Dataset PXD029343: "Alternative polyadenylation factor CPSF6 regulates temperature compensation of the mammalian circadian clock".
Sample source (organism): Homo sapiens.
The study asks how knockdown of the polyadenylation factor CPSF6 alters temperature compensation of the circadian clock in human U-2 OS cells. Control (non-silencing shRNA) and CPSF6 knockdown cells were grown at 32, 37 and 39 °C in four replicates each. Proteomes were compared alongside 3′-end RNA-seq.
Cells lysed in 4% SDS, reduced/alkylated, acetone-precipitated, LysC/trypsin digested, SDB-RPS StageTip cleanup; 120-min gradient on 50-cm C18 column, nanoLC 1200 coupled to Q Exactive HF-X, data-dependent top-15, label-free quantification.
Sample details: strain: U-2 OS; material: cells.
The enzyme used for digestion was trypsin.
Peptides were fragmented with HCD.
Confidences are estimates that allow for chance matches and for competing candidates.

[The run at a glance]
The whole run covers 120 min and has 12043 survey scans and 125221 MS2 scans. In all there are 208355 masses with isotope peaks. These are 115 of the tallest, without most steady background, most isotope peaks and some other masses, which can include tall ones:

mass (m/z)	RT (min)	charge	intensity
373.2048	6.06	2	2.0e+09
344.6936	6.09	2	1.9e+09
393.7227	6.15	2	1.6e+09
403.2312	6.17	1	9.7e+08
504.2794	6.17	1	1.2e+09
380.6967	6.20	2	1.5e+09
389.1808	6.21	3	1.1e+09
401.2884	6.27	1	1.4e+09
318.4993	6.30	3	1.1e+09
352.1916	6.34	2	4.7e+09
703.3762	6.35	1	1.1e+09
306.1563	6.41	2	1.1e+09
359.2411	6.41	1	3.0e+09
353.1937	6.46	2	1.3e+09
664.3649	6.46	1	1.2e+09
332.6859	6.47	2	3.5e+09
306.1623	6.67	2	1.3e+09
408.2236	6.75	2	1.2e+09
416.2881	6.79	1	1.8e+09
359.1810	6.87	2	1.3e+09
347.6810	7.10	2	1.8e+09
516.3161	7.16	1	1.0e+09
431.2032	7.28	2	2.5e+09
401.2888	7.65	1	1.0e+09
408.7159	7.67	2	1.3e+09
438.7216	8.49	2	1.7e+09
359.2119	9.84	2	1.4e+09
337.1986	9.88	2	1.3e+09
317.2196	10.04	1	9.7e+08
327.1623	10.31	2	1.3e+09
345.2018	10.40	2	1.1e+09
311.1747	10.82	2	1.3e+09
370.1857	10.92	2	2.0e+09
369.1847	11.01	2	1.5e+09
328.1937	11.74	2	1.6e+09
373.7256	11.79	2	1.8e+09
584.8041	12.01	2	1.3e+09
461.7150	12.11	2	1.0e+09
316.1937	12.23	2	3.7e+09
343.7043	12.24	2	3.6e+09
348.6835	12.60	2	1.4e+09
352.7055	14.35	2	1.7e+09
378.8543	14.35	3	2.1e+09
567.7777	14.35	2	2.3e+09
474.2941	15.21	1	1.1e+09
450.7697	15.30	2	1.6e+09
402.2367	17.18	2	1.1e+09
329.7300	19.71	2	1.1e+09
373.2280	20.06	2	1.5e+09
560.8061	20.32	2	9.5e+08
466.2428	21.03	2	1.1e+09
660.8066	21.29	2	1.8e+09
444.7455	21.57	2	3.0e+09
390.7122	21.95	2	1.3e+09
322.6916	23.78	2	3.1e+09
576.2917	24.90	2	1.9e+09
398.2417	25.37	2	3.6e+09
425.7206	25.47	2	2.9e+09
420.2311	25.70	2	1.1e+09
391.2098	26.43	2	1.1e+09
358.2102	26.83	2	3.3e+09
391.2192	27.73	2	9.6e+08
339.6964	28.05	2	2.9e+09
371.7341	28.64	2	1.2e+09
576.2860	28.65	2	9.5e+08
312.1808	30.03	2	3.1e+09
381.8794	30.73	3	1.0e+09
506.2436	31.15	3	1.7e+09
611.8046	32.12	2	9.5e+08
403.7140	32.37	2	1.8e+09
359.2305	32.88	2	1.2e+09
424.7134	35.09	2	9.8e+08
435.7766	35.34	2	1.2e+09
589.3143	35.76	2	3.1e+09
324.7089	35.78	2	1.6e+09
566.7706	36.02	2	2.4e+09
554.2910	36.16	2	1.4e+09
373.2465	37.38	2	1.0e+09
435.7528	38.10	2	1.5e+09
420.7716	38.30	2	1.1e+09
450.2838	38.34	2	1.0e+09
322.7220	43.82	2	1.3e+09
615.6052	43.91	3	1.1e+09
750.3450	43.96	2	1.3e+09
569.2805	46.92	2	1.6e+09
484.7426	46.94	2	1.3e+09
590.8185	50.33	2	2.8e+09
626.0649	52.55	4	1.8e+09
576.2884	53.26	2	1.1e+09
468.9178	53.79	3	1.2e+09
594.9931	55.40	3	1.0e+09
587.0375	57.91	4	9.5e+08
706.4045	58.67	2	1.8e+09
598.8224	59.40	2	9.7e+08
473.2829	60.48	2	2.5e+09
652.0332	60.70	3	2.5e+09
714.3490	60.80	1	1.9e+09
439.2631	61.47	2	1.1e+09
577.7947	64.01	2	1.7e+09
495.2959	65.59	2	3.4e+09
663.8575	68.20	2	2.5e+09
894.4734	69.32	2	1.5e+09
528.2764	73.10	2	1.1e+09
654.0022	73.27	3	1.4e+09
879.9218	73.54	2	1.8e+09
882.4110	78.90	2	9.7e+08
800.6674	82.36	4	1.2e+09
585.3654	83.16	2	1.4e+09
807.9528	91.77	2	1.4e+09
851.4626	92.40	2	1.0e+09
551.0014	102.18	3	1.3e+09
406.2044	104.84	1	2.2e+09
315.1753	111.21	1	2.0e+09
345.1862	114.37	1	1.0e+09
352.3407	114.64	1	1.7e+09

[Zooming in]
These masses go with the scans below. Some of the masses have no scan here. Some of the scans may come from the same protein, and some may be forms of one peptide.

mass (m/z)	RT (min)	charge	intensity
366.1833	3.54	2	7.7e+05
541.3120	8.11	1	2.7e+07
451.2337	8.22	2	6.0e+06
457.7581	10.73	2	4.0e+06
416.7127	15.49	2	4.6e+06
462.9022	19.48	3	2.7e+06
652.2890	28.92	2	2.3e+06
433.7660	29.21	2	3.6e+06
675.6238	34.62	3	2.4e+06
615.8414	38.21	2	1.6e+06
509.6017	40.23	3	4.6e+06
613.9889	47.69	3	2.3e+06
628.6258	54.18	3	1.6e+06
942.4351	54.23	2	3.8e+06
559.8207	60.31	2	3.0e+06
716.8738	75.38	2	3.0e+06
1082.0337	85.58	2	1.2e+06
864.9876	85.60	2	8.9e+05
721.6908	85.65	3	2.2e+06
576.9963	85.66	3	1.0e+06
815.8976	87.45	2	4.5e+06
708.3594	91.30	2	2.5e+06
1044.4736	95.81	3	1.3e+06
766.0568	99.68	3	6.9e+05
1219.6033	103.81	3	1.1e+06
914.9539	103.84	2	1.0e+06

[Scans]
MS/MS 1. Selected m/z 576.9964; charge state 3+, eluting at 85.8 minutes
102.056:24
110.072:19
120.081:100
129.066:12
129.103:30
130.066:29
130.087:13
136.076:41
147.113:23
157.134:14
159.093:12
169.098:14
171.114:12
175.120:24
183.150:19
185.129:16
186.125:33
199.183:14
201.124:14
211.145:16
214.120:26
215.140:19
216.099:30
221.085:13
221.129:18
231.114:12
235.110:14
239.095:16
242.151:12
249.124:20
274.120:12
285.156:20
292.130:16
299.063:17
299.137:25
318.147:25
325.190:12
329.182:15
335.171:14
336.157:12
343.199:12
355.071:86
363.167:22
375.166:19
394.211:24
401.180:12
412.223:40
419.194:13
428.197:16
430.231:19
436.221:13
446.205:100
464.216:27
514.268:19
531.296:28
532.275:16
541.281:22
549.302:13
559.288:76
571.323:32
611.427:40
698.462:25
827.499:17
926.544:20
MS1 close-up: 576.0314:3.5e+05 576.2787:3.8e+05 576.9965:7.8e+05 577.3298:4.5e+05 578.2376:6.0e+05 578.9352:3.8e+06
Peak annotations:
immonium E	102.06
immonium F	120.08
y1	175.12
a2	186.13
b2	214.12
b3	285.16
precursor-NH3(3+)	571.32
y5	611.43
y6	698.46
y7	827.50
First choice: NVAIFTAGQESPIILR
Match probability: 90%

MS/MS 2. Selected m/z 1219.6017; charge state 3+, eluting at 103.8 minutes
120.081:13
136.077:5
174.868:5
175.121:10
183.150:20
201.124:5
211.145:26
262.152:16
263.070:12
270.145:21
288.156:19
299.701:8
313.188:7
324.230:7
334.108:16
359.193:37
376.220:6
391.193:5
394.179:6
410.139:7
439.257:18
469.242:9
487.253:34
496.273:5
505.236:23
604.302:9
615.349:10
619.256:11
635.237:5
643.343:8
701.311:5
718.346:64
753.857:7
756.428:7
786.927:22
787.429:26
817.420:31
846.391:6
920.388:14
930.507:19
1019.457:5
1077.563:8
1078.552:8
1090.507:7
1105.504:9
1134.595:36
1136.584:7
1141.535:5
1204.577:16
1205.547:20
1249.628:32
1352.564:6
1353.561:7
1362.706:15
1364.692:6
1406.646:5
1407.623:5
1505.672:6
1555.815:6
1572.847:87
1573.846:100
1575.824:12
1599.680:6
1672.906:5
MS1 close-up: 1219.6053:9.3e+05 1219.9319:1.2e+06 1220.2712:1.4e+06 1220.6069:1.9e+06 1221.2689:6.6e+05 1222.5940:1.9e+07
Peak annotations:
immonium F	120.08
y1	175.12
int PL-CO	183.15
int SL	201.12
int PL	211.15
y2	262.15
int DM(ox)	263.07
b3-H2O	270.15
b3	288.16
int LAQ	313.19
int PLL	324.23
int ADM(ox)	334.11
b4	359.19
y3	391.19
int M(ox)FV	394.18
int DM(ox)F	410.14
int PLLD	439.26
b5-H2O	469.24
b5	487.25
y4	505.24
y5	604.30
int PQMM(diox)V	619.26
int PLLDGF	643.34
y6	718.35
y14(2+)	786.93
y14(2+) 13C	787.43
y7	817.42
y8	930.51
y9	1077.56
b10	1105.50
y10	1134.60
b11	1204.58
y11	1249.63
y12	1362.71
b13	1406.65
y14-NH3	1555.82
y14	1572.85
y14 13C	1573.85
First choice: SSLAQPQMM(diox)VVSDVADM(ox)FVPLLDGFLVNVNESR
Match probability: 50%
Not ruled out: SSLAQPQM(diox)MVVSDVADM(ox)FVPLLDGFLVNVNESR (40%)
Localization is not certain.

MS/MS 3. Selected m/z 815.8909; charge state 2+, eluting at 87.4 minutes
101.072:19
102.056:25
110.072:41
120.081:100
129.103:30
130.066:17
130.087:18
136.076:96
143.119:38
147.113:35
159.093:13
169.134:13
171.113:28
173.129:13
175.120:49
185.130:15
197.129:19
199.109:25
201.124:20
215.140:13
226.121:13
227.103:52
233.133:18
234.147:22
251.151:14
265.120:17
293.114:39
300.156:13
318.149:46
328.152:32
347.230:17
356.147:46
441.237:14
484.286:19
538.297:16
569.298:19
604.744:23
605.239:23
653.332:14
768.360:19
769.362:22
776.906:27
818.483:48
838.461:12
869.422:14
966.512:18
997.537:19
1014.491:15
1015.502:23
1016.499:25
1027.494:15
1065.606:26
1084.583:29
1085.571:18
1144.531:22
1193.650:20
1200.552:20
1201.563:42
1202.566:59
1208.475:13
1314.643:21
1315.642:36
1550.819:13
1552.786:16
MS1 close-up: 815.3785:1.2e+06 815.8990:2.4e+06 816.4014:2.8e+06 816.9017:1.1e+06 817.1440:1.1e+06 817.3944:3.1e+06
Peak annotations:
immonium E	102.06
immonium F	120.08
immonium Y	136.08
a2	143.12
b2	171.11
y1	175.12
int LGE	300.16
b3	318.15
y4	538.30
y5	653.33
y6	768.36
y8	1014.49
y10	1200.55
First choice: GLM(ox)LGEFVDDYTVR
Match probability: 99%

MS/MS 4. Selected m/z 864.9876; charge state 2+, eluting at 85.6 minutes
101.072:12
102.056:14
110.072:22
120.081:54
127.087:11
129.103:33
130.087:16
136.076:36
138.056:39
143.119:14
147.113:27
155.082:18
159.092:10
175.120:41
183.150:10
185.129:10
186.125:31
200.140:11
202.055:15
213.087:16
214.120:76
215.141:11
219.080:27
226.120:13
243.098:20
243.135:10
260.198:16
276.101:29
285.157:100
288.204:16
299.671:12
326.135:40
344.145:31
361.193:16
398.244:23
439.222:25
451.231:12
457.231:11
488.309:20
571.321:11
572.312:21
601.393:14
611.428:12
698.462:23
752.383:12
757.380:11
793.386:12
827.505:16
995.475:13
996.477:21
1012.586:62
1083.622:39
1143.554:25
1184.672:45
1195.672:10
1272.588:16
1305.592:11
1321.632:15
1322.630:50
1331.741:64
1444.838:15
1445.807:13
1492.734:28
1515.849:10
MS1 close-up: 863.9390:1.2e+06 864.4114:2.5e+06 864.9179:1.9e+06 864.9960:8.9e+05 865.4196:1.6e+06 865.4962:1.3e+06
The same neutral mass as scan 1, in a different charge state and at about the same time. The peaks in common include scan 1's b2, b3, y1, y5, y6 and y7.
Peak annotations:
immonium Q	101.07
immonium E	102.06
immonium F	120.08
y1	175.12
int AI	185.13
a2	186.13
b2	214.12
b3	285.16
y2	288.20
b4	398.24
y5	611.43
y6	698.46
y7	827.51
y9	1012.59
y10	1083.62
y11	1184.67
y12	1331.74
y13	1444.84
y14	1515.85
First choice: NVAIFTAGQESPIILR
Match probability: 99%

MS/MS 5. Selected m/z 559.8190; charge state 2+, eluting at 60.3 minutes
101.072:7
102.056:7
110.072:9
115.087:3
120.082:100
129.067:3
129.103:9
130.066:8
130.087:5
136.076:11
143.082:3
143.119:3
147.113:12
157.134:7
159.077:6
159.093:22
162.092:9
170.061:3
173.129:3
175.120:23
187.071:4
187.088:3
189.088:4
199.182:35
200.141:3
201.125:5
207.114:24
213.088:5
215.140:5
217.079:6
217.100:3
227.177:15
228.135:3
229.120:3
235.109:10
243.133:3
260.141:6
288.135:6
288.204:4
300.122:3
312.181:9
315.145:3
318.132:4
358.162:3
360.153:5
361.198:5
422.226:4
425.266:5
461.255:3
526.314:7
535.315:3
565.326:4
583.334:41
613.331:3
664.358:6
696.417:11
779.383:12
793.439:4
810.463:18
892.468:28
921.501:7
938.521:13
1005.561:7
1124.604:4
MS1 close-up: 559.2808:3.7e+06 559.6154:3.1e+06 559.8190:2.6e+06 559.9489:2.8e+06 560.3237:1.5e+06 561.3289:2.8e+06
Peak annotations:
immonium E	102.06
y1-H2O	129.10
y1-NH3	130.09
y1	147.11
a2	199.18
b2	227.18
int LDE	358.16
y4	422.23
y5	535.32
y6	664.36
y7	779.38
y8	892.47
y9	1005.56
First choice: ILLDELSSTK
Match probability: 99%

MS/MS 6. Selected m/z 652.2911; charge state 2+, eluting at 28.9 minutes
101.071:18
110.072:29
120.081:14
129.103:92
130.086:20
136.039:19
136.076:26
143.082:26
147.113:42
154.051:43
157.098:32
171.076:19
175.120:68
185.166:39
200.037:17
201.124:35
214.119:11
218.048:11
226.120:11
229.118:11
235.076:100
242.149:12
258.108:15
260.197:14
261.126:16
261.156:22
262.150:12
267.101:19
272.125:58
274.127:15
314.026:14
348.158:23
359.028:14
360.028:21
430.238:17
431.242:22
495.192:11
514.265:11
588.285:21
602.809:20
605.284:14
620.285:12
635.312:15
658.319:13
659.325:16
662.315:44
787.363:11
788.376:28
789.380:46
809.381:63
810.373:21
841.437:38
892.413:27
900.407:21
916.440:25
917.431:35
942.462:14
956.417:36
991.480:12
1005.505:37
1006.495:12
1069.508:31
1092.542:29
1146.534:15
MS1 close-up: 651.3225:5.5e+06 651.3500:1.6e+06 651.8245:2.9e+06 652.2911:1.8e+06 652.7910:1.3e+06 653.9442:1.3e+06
Peak annotations:
immonium Q	101.07
immonium F	120.08
y1-H2O	129.10
y1-NH3	130.09
y1	147.11
b2-CH4SO	171.08
b2	235.08
y2	261.16
b3	348.16
b4	495.19
y5	605.28
precursor-CH4SO(2+)	620.29
y6	662.32
y7	809.38
y8-CH4SO	892.41
y8	956.42
y9-CH4SO	1005.51
y9	1069.51
First choice: SM(ox)IM(ox)FGSQENK
Match probability: 99%

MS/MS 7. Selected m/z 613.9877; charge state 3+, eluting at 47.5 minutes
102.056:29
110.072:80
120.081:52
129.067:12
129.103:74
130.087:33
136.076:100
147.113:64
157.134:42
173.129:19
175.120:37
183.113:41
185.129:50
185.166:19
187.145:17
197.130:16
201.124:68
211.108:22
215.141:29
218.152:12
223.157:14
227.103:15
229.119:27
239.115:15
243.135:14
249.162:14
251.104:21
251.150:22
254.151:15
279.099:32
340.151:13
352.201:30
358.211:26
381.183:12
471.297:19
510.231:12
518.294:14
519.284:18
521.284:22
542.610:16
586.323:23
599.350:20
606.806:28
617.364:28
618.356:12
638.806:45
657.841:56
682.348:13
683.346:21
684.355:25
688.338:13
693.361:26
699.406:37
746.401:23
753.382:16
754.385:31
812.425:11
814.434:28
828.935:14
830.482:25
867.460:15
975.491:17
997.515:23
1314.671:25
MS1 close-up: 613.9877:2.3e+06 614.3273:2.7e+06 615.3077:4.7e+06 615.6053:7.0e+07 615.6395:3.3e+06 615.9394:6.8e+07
Peak annotations:
immonium E	102.06
immonium H	110.07
immonium F	120.08
y1-H2O	129.10
y1-NH3	130.09
y1	147.11
a2	187.15
b2-H2O	197.13
b2	215.14
int VPG	254.15
b3	352.20
y3	381.18
y4	510.23
y14(3+)	542.61
y11-CH4SO(2+)	606.81
y11(2+)	638.81
y12(2+)	688.34
First choice: ITHLVPGTFNHLESM(ox)K
Match probability: 90%

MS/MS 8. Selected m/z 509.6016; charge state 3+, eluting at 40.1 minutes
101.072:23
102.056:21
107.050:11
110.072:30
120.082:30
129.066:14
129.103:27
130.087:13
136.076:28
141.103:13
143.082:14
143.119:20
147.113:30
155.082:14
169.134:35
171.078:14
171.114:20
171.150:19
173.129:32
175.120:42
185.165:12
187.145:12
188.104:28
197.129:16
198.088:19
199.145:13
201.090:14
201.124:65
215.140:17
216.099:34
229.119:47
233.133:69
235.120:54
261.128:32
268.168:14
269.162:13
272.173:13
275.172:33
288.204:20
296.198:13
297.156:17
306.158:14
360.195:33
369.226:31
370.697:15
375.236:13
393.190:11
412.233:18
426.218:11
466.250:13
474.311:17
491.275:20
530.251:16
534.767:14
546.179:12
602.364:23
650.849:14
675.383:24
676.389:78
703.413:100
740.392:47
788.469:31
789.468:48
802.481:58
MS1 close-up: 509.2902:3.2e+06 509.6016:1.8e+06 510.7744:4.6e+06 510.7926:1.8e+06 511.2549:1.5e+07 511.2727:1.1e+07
Peak annotations:
immonium Q	101.07
immonium E	102.06
immonium H	110.07
y1	175.12
b2-CH4SO	197.13
a2	233.13
b2	261.13
b3-CH4SO	296.20
b3	360.20
y6(2+)	370.70
y3	393.19
y7-NH3(2+)	426.22
y4-CH4SO	466.25
y4	530.25
y9(2+)	534.77
y6-CH4SO	676.39
y6	740.39
First choice: M(ox)LVVAEQPLHAM(ox)R
Match probability: 99%
Probably co-isolated: NTVTQVLSR [z=2] - b2 216.10, y3 375.24, y5 602.36, y6 703.41, y7 802.48

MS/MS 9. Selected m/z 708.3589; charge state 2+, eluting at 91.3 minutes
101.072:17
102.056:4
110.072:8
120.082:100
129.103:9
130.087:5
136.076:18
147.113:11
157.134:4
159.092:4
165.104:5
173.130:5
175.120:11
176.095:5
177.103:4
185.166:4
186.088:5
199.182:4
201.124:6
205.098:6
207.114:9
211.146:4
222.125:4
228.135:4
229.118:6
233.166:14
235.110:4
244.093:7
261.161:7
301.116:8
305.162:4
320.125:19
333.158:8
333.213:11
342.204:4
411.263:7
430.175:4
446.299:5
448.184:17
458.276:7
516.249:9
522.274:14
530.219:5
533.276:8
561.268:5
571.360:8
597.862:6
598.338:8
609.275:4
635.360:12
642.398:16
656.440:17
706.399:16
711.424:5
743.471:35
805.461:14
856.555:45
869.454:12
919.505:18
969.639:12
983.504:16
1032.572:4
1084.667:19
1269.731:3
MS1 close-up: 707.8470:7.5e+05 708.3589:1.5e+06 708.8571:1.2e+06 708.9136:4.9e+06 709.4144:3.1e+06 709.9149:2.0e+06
Peak annotations:
immonium F	120.08
immonium Y	136.08
y1	175.12
b3	320.13
y4-CH4SO	458.28
y4	522.27
b5-NH3	530.22
y5-CH4SO	571.36
y5	635.36
y6-CH4SO	642.40
y6	706.40
y7-CH4SO	805.46
y7	869.45
y8-CH4SO	919.51
y8	983.50
First choice: GDFLNYALSLM(ox)R
Match probability: 99%
Probably co-isolated: FGQDIISPLLSVK [z=2] - y1 147.11, b2 205.10, b3 333.16, y3 333.21, y4 446.30, b4 448.18, b5 561.27, y6 656.44, y7 743.47, y8 856.56, y9 969.64, y10 1084.67

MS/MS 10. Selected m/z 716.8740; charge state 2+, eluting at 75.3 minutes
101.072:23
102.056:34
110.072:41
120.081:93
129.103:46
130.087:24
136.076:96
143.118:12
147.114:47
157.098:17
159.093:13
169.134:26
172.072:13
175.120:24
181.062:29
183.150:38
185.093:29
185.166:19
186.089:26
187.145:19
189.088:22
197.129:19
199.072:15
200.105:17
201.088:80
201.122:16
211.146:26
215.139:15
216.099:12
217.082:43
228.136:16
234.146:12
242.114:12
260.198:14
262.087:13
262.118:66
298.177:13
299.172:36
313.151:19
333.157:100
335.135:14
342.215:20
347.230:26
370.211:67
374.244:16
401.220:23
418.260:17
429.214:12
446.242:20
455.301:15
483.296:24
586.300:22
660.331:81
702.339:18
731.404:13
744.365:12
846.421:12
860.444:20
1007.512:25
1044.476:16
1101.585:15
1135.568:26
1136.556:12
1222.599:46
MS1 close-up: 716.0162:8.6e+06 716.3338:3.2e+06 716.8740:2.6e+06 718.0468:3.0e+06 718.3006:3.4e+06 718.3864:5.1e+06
Peak annotations:
immonium E	102.06
immonium F	120.08
y1-H2O	129.10
y1-NH3	130.09
y1	147.11
a2	183.15
b2	211.15
int SGA	216.10
int PSG	242.11
y2	260.20
b3	298.18
int PSGA	313.15
y3	374.24
y12(2+)	660.33
y6	731.40
y7	860.44
y8	1007.51
y10	1135.57
y11	1222.60
First choice: IPSGAFEDLENLK
Match probability: 99%

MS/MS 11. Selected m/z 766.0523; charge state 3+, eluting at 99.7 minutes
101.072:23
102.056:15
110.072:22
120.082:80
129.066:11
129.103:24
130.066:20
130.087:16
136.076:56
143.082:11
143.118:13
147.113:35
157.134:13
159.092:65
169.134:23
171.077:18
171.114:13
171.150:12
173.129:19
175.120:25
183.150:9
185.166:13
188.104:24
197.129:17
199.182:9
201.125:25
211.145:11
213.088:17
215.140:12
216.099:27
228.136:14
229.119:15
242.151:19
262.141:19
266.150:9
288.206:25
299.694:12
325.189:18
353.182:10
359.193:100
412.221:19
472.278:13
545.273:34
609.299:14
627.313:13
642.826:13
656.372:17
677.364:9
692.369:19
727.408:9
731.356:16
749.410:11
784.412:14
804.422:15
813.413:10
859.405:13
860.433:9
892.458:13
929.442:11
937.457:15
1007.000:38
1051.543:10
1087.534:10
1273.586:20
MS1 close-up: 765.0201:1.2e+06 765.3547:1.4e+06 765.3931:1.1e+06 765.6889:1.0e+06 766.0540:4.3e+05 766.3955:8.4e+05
Peak annotations:
immonium Q	101.07
immonium E	102.06
y1-H2O	129.10
y1-NH3	130.09
y1	147.11
immonium W	159.09
a2	188.10
b2	216.10
y2	262.14
int PVQ	325.19
y3	359.19
b4	412.22
y4	545.27
b6-H2O	609.30
b6	627.31
y5	731.36
y6	859.41
b9-H2O	892.46
y8	1087.53
y10	1273.59
First choice: NTPVQSPVSLGEDLQWWPDK
Match probability: 99%

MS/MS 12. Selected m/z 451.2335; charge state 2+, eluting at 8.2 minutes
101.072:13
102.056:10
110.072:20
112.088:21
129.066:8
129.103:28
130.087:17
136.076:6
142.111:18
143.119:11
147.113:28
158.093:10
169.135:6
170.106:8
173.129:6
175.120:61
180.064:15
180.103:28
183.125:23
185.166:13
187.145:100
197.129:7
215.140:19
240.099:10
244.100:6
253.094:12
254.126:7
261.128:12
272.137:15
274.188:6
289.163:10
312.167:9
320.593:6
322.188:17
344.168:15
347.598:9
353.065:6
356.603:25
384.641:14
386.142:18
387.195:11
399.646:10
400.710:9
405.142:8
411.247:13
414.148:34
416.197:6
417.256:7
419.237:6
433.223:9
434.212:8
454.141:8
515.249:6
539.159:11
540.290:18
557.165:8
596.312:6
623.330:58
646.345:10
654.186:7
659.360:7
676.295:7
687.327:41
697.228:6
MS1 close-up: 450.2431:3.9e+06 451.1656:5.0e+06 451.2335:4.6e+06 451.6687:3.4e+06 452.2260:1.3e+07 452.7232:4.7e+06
Peak annotations:
immonium E	102.06
immonium H	110.07
immonium R-NH3	112.09
y1-NH3	158.09
y1	175.12
a2	187.15
b2-H2O	197.13
b2	215.14
y2	274.19
y5-CH4SO(2+)	312.17
y5(2+)	344.17
y6(2+)	400.71
y3	411.25
int M(ox)EH	414.15
precursor-CH4SO(2+)	419.24
y4	540.29
y5-CH4SO	623.33
y5	687.33
First choice: TIM(ox)EHVR
Match probability: 99%

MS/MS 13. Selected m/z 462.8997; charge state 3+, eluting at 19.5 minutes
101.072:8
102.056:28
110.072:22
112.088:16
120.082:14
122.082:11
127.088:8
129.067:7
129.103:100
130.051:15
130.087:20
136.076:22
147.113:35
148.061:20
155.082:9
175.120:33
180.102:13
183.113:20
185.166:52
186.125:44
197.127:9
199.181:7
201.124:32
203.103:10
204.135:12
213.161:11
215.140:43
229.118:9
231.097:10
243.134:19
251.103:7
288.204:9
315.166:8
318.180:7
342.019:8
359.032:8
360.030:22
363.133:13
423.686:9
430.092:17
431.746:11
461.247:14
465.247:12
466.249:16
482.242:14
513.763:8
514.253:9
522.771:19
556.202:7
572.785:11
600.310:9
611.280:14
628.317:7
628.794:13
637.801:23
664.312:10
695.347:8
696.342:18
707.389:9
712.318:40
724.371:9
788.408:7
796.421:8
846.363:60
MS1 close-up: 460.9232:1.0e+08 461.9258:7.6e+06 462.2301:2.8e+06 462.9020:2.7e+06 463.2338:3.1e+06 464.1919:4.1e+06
Peak annotations:
immonium E	102.06
y1-H2O	129.10
y1-NH3	130.09
y1	147.11
a2	215.14
b2	243.13
y8(2+)	423.69
int PDNND	556.20
y11(2+)	572.79
y12-NH3(2+)	628.79
y8	846.36
First choice: LELGKPDNNDGSK
Match probability: 90%

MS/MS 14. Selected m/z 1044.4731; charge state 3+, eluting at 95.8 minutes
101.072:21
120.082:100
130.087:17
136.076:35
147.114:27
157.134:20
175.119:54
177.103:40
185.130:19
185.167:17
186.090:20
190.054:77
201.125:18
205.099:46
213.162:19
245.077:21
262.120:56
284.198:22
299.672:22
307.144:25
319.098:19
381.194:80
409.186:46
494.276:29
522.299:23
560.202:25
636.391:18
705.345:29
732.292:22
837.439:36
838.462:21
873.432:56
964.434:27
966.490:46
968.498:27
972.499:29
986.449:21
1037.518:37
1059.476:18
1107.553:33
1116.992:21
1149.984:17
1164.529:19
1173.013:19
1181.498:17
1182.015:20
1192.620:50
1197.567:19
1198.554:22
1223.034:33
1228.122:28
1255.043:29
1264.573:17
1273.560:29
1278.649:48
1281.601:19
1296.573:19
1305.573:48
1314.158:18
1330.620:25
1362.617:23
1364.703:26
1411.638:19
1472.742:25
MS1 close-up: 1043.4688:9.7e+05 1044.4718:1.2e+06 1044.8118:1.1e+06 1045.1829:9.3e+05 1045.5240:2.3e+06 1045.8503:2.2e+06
Peak annotations:
immonium Q	101.07
immonium F	120.08
y1-NH3	130.09
y1	147.11
a2	177.10
b2	205.10
b3	262.12
a4	381.19
b4	409.19
y17-NH3(2+)	986.45
y18(2+)	1059.48
y19(2+)	1116.99
y20-NH3(2+)	1173.01
y20(2+)	1181.50
y21(2+)	1255.04
y22-H2O(2+)	1296.57
y22(2+)	1305.57
First choice: GFGFITFEDEQSVDQAVNM(ox)HFHDIM(ox)GK
Match probability: 90%

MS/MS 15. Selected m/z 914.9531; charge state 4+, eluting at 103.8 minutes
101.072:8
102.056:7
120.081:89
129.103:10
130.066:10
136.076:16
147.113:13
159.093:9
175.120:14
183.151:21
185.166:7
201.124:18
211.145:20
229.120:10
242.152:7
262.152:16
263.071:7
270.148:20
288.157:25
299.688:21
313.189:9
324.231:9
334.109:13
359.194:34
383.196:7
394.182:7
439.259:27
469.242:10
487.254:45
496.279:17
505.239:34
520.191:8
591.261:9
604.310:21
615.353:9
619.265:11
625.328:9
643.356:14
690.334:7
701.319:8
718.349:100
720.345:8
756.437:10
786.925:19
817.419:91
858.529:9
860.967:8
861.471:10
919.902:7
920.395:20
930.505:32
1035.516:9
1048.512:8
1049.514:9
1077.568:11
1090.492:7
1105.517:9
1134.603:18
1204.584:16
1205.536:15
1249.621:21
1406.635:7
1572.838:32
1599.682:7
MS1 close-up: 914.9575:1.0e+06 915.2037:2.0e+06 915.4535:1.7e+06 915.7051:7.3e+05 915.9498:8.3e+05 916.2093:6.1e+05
Peak annotations:
immonium Q	101.07
immonium E	102.06
immonium F	120.08
y1	175.12
int PL-CO	183.15
int SL	201.12
int PL	211.15
int LD	229.12
y2	262.15
int DM(ox)	263.07
b3-H2O	270.15
b3	288.16
int LAQ	313.19
int PLL	324.23
int ADM(ox)	334.11
b4	359.19
int M(ox)FV	394.18
int PLLD	439.26
b5-H2O	469.24
b5	487.25
int PLLDG	496.28
y4	505.24
int PQMM(diox)	520.19
y5	604.31
int PQMM(diox)V	619.27
y6-NH3	701.32
y6	718.35
y14(2+)	786.93
y7	817.42
y8	930.51
y9	1077.57
b10	1105.52
y10	1134.60
b11	1204.58
y11	1249.62
b13	1406.64
y14	1572.84
First choice: SSLAQPQMM(diox)VVSDVADM(ox)FVPLLDGFLVNVNESR
Match probability: 45%
Not ruled out: SSLAQPQM(diox)MVVSDVADM(ox)FVPLLDGFLVNVNESR (40%)
Localization is not certain.

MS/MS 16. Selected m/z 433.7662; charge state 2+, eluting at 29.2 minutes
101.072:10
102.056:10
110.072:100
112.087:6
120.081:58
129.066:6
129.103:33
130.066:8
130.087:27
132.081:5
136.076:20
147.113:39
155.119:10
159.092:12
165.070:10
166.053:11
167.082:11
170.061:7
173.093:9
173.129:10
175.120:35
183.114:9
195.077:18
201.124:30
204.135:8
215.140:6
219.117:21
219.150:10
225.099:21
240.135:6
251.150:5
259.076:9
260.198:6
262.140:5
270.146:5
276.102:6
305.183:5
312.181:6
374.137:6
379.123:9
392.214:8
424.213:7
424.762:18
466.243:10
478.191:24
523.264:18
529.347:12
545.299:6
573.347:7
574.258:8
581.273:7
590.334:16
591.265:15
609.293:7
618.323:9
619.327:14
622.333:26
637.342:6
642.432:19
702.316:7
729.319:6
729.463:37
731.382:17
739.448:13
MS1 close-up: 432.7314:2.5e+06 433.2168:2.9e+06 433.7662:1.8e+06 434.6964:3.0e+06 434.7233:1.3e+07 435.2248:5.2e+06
Peak annotations:
immonium H	110.07
immonium R-NH3	112.09
y1	175.12
b2	225.10
precursor-H2O(2+)	424.76
b5	466.24
y5	529.35
y6	642.43
y7	729.46
First choice: HSIAGIIR
Match probability: 99%

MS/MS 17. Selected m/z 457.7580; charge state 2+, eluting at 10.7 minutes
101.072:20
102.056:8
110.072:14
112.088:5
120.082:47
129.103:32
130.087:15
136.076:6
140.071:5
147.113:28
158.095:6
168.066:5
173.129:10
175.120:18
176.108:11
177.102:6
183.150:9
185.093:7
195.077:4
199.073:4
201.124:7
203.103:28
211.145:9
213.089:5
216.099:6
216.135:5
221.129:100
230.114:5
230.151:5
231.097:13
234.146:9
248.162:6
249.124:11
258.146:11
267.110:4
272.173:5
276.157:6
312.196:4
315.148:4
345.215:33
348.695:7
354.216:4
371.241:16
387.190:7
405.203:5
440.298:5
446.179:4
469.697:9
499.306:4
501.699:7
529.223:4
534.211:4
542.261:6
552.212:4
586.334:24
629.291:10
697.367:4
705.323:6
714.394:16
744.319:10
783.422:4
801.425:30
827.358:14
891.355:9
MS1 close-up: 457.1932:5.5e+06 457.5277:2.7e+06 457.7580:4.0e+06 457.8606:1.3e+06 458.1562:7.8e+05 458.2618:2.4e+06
Peak annotations:
immonium Q	101.07
immonium R-NH3	112.09
y1-NH3	158.10
a2	173.13
y1	175.12
b2	201.12
y6-H2O(2+)	348.70
y3-NH3	354.22
y3	371.24
y4	499.31
y5	586.33
y6-NH3	697.37
y6	714.39
y7-H2O	783.42
y7	801.43
First choice: ISQSQPVR
Match probability: 99%
Probably co-isolated: TFTEM(ox)DSHEEK [z=3] - y1 147.11, b2 249.12, y2 276.16, y3 405.20, y4 542.26, y5 629.29, y6 744.32, y7 891.36

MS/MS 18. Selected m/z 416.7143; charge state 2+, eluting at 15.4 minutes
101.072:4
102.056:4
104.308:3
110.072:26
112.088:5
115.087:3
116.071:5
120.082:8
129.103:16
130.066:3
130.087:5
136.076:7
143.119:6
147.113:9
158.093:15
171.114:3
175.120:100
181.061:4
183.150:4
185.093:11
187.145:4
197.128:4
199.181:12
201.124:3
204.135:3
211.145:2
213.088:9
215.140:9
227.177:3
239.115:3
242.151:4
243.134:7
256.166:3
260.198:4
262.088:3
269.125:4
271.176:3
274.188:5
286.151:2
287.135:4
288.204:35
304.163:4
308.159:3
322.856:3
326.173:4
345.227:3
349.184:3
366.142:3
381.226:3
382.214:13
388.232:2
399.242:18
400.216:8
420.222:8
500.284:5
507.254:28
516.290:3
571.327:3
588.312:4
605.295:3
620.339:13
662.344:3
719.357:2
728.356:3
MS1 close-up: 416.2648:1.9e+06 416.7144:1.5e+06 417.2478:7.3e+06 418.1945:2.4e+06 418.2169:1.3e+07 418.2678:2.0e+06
Peak annotations:
immonium R-NH3	112.09
y1-NH3	158.09
y1	175.12
a2	185.09
b2	213.09
b3-H2O	308.16
b3	326.17
y3	349.18
y4	420.22
y5	507.25
y6	620.34
First choice: DPLSASSR
Match probability: 95%

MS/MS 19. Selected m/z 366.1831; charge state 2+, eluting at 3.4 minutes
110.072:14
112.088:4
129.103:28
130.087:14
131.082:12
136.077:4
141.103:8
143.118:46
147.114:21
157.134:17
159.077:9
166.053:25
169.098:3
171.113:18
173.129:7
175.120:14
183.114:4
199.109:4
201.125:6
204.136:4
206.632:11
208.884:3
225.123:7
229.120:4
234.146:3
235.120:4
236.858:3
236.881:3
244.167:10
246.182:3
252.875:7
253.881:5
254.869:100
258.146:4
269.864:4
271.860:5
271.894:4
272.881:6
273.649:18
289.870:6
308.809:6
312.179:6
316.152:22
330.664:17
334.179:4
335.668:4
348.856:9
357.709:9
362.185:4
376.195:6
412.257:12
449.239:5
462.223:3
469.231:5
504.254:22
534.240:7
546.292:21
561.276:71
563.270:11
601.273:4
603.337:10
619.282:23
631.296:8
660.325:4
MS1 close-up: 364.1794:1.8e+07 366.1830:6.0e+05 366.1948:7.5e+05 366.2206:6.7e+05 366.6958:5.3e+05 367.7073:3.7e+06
Peak annotations:
y1-H2O	129.10
y1-NH3	130.09
a2	141.10
y1	147.11
b2	169.10
y2	204.14
y3-NH3	316.15
y6(2+)	330.66
y4	462.22
y5	563.27
y6	660.33
First choice: APTEEGK
Match probability: 90%

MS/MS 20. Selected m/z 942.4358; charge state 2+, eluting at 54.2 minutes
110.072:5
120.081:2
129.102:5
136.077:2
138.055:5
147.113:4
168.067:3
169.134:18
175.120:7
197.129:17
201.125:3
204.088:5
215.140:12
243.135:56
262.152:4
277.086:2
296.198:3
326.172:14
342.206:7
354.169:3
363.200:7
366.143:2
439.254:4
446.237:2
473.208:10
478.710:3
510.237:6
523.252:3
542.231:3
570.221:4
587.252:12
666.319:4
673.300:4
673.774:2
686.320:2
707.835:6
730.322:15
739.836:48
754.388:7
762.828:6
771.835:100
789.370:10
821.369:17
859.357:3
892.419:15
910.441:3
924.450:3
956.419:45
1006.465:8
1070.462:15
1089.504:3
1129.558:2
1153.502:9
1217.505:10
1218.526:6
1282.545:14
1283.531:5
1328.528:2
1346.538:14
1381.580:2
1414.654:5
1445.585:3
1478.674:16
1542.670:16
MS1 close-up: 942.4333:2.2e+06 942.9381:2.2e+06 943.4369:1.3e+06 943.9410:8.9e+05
Peak annotations:
immonium Y	136.08
int VP-CO	169.13
y1	175.12
int VP	197.13
a2	215.14
b2	243.14
y2	262.15
int EM(ox)	277.09
int VPV	296.20
int EVP	326.17
b3	342.21
y3	363.20
b4	439.25
y4-CH4SO	446.24
int PVEM(ox)	473.21
y8(2+)	478.71
y4	510.24
int PVEM(ox)N	587.25
y6-CH4SO	666.32
y5	673.30
y11(2+)	673.77
y6	730.32
y13-CH4SO(2+)	739.84
y13-H2O(2+)	762.83
y13(2+)	771.84
y14-CH4SO(2+)	789.37
y14(2+)	821.37
y7	859.36
y8-CH4SO	892.42
b8-H2O	910.44
y8	956.42
y9-CH4SO	1006.47
y9	1070.46
y10-CH4SO	1153.50
y10	1217.51
y11-CH4SO	1282.55
y11-H2O	1328.53
y11	1346.54
y13-CH4SO	1478.67
y13	1542.67
First choice: LEVPVEM(ox)NPEGYM(ox)TSR
Match probability: 99%

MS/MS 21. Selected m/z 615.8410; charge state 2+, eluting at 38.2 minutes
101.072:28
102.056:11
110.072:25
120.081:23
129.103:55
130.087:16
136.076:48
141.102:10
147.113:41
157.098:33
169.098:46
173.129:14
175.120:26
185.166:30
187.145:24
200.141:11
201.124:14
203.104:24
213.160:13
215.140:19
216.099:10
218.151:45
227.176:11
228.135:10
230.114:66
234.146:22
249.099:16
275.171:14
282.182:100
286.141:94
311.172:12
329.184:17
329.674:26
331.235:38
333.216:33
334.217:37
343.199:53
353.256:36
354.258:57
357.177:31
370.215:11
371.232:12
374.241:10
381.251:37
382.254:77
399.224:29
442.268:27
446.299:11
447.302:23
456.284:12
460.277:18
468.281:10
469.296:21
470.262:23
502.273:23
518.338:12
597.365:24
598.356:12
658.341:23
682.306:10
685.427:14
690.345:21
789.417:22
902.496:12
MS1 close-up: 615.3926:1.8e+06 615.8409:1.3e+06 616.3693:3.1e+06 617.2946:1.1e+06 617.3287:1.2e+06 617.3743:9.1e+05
Peak annotations:
immonium Q	101.07
y1-H2O	129.10
y1-NH3	130.09
y1	147.11
a2	173.13
b2	201.12
b3-H2O	311.17
b3	329.18
y3	374.24
b4	442.27
y6	690.35
y7	789.42
y8	902.50
First choice: LSQLVNSN(deam)NLK
Match probability: 45%
Not ruled out: LSQLVN(deam)SNNLK (40%)
Localization is not certain.

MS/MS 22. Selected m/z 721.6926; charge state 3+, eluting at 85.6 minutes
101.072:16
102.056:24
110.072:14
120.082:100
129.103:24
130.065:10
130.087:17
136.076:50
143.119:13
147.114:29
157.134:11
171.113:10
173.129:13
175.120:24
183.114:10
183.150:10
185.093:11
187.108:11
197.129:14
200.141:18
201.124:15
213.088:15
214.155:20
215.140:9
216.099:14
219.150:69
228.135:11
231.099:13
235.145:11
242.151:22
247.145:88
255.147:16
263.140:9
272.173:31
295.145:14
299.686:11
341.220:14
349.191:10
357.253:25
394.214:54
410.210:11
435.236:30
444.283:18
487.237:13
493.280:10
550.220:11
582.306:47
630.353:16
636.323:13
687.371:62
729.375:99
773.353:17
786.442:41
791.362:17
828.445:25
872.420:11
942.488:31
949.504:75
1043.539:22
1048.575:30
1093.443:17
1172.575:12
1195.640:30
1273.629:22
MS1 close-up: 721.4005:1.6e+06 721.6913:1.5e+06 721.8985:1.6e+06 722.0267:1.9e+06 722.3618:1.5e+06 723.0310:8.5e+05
Peak annotations:
a1	101.07
immonium E	102.06
immonium F	120.08
immonium Y	136.08
y1	175.12
a2	214.16
b2	242.15
y2-NH3	255.15
y2	272.17
b3	341.22
int VFF	394.21
y3	435.24
y4	582.31
y5	729.38
b7-H2O	773.35
b7	791.36
y6	828.45
b8-H2O	872.42
y7	942.49
y8	1043.54
y9	1172.58
y10	1273.63
First choice: QLVTSM(ox)DVTETNVFFYPR
Match probability: 99%

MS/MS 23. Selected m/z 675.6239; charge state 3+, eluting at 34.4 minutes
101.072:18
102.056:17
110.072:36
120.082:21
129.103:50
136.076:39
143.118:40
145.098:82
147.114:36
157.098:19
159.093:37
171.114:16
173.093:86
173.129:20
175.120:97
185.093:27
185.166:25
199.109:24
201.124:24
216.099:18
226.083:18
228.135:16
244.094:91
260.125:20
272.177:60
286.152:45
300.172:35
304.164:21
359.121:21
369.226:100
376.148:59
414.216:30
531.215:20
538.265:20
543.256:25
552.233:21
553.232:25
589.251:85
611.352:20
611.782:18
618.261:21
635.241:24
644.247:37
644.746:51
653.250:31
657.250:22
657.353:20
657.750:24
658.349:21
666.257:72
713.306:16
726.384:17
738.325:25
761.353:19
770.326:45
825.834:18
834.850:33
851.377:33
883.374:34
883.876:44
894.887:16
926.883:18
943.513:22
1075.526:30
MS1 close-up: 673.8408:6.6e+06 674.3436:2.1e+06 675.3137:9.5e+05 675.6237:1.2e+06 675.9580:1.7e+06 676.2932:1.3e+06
Peak annotations:
immonium E	102.06
immonium H	110.07
a2	145.10
b2	173.09
y1	175.12
b3	260.13
y3	369.23
y9(2+)	538.27
y15(3+)	589.25
y5	611.35
y10(2+)	611.78
y16(3+)	618.26
y6	726.38
y13-CH4SO(2+)	738.33
y13(2+)	770.33
y14-H2O(2+)	825.83
y14(2+)	834.85
y15-CH4SO(2+)	851.38
y15(2+)	883.37
y15(2+) 13C	883.88
y16-CH4SO(2+)	894.89
y16(2+)	926.88
y9	1075.53
First choice: TASPEDSDM(ox)PDHDLEPPR
Match probability: 99%

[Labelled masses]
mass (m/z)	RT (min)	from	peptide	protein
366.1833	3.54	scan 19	APTEEGK	DAP3
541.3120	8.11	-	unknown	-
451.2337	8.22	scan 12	TIM(ox)EHVR	CPA4
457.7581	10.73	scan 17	ISQSQPVR	UBR5
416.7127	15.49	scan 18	DPLSASSR	UBR5
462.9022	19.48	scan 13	LELGKPDNNDGSK	UBR5
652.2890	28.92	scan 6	SM(ox)IM(ox)FGSQENK	UBR5
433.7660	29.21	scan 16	HSIAGIIR	FER
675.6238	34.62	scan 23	TASPEDSDM(ox)PDHDLEPPR	UBR5
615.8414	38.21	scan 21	LSQLVNSN(deam)NLK (site uncertain)	CPA4
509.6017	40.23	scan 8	M(ox)LVVAEQPLHAM(ox)R	UBR5
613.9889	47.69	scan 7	ITHLVPGTFNHLESM(ox)K	PXDN
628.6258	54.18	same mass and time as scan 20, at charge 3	LEVPVEM(ox)NPEGYM(ox)TSR	BCAM
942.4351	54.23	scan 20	LEVPVEM(ox)NPEGYM(ox)TSR	BCAM
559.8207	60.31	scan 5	ILLDELSSTK	PTAR1
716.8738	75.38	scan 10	IPSGAFEDLENLK	PXDN
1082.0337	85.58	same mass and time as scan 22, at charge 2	QLVTSM(ox)DVTETNVFFYPR	SEC24C
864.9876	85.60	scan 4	NVAIFTAGQESPIILR	UBR5
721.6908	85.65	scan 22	QLVTSM(ox)DVTETNVFFYPR	SEC24C
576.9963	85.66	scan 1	NVAIFTAGQESPIILR	UBR5
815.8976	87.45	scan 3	GLM(ox)LGEFVDDYTVR	PSMD14
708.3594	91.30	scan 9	GDFLNYALSLM(ox)R	UBR5
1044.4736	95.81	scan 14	GFGFITFEDEQSVDQAVNM(ox)HFHDIM(ox)GK	DAZAP1
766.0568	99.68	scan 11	NTPVQSPVSLGEDLQWWPDK	UBR5
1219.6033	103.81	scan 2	SSLAQPQMM(diox)VVSDVADM(ox)FVPLLDGFLVNVNESR (site uncertain)	SEC24C
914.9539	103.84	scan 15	SSLAQPQMM(diox)VVSDVADM(ox)FVPLLDGFLVNVNESR (site uncertain)	SEC24C

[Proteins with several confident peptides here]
- Scans 1, 4, 6, 8, 9, 11, 13, 17, 18 and 23: 9 peptides of E3 ubiquitin-protein ligase UBR5 (UBR5, O95071). These scans cover residues 79-91, 347-366, 798-813, 1306-1323, 1341-1359, 1548-1555, 1915-1926 and 2643-2655 of its 2799 residues.
- Scans 2, 15 and 22: 2 peptides of Protein transport protein Sec24C (SEC24C, P53992). These scans cover residues 563-595 and 933-950 of its 1094 residues.
- Scans 7 and 10: 2 peptides of Peroxidasin homolog (PXDN, Q92626). These scans cover residues 101-113 and 170-185 of its 1479 residues.
- Scans 12 and 21: 2 peptides of Carboxypeptidase A4 (CPA4, Q9UI42). These scans cover residues 40-50 and 411-417 of its 421 residues.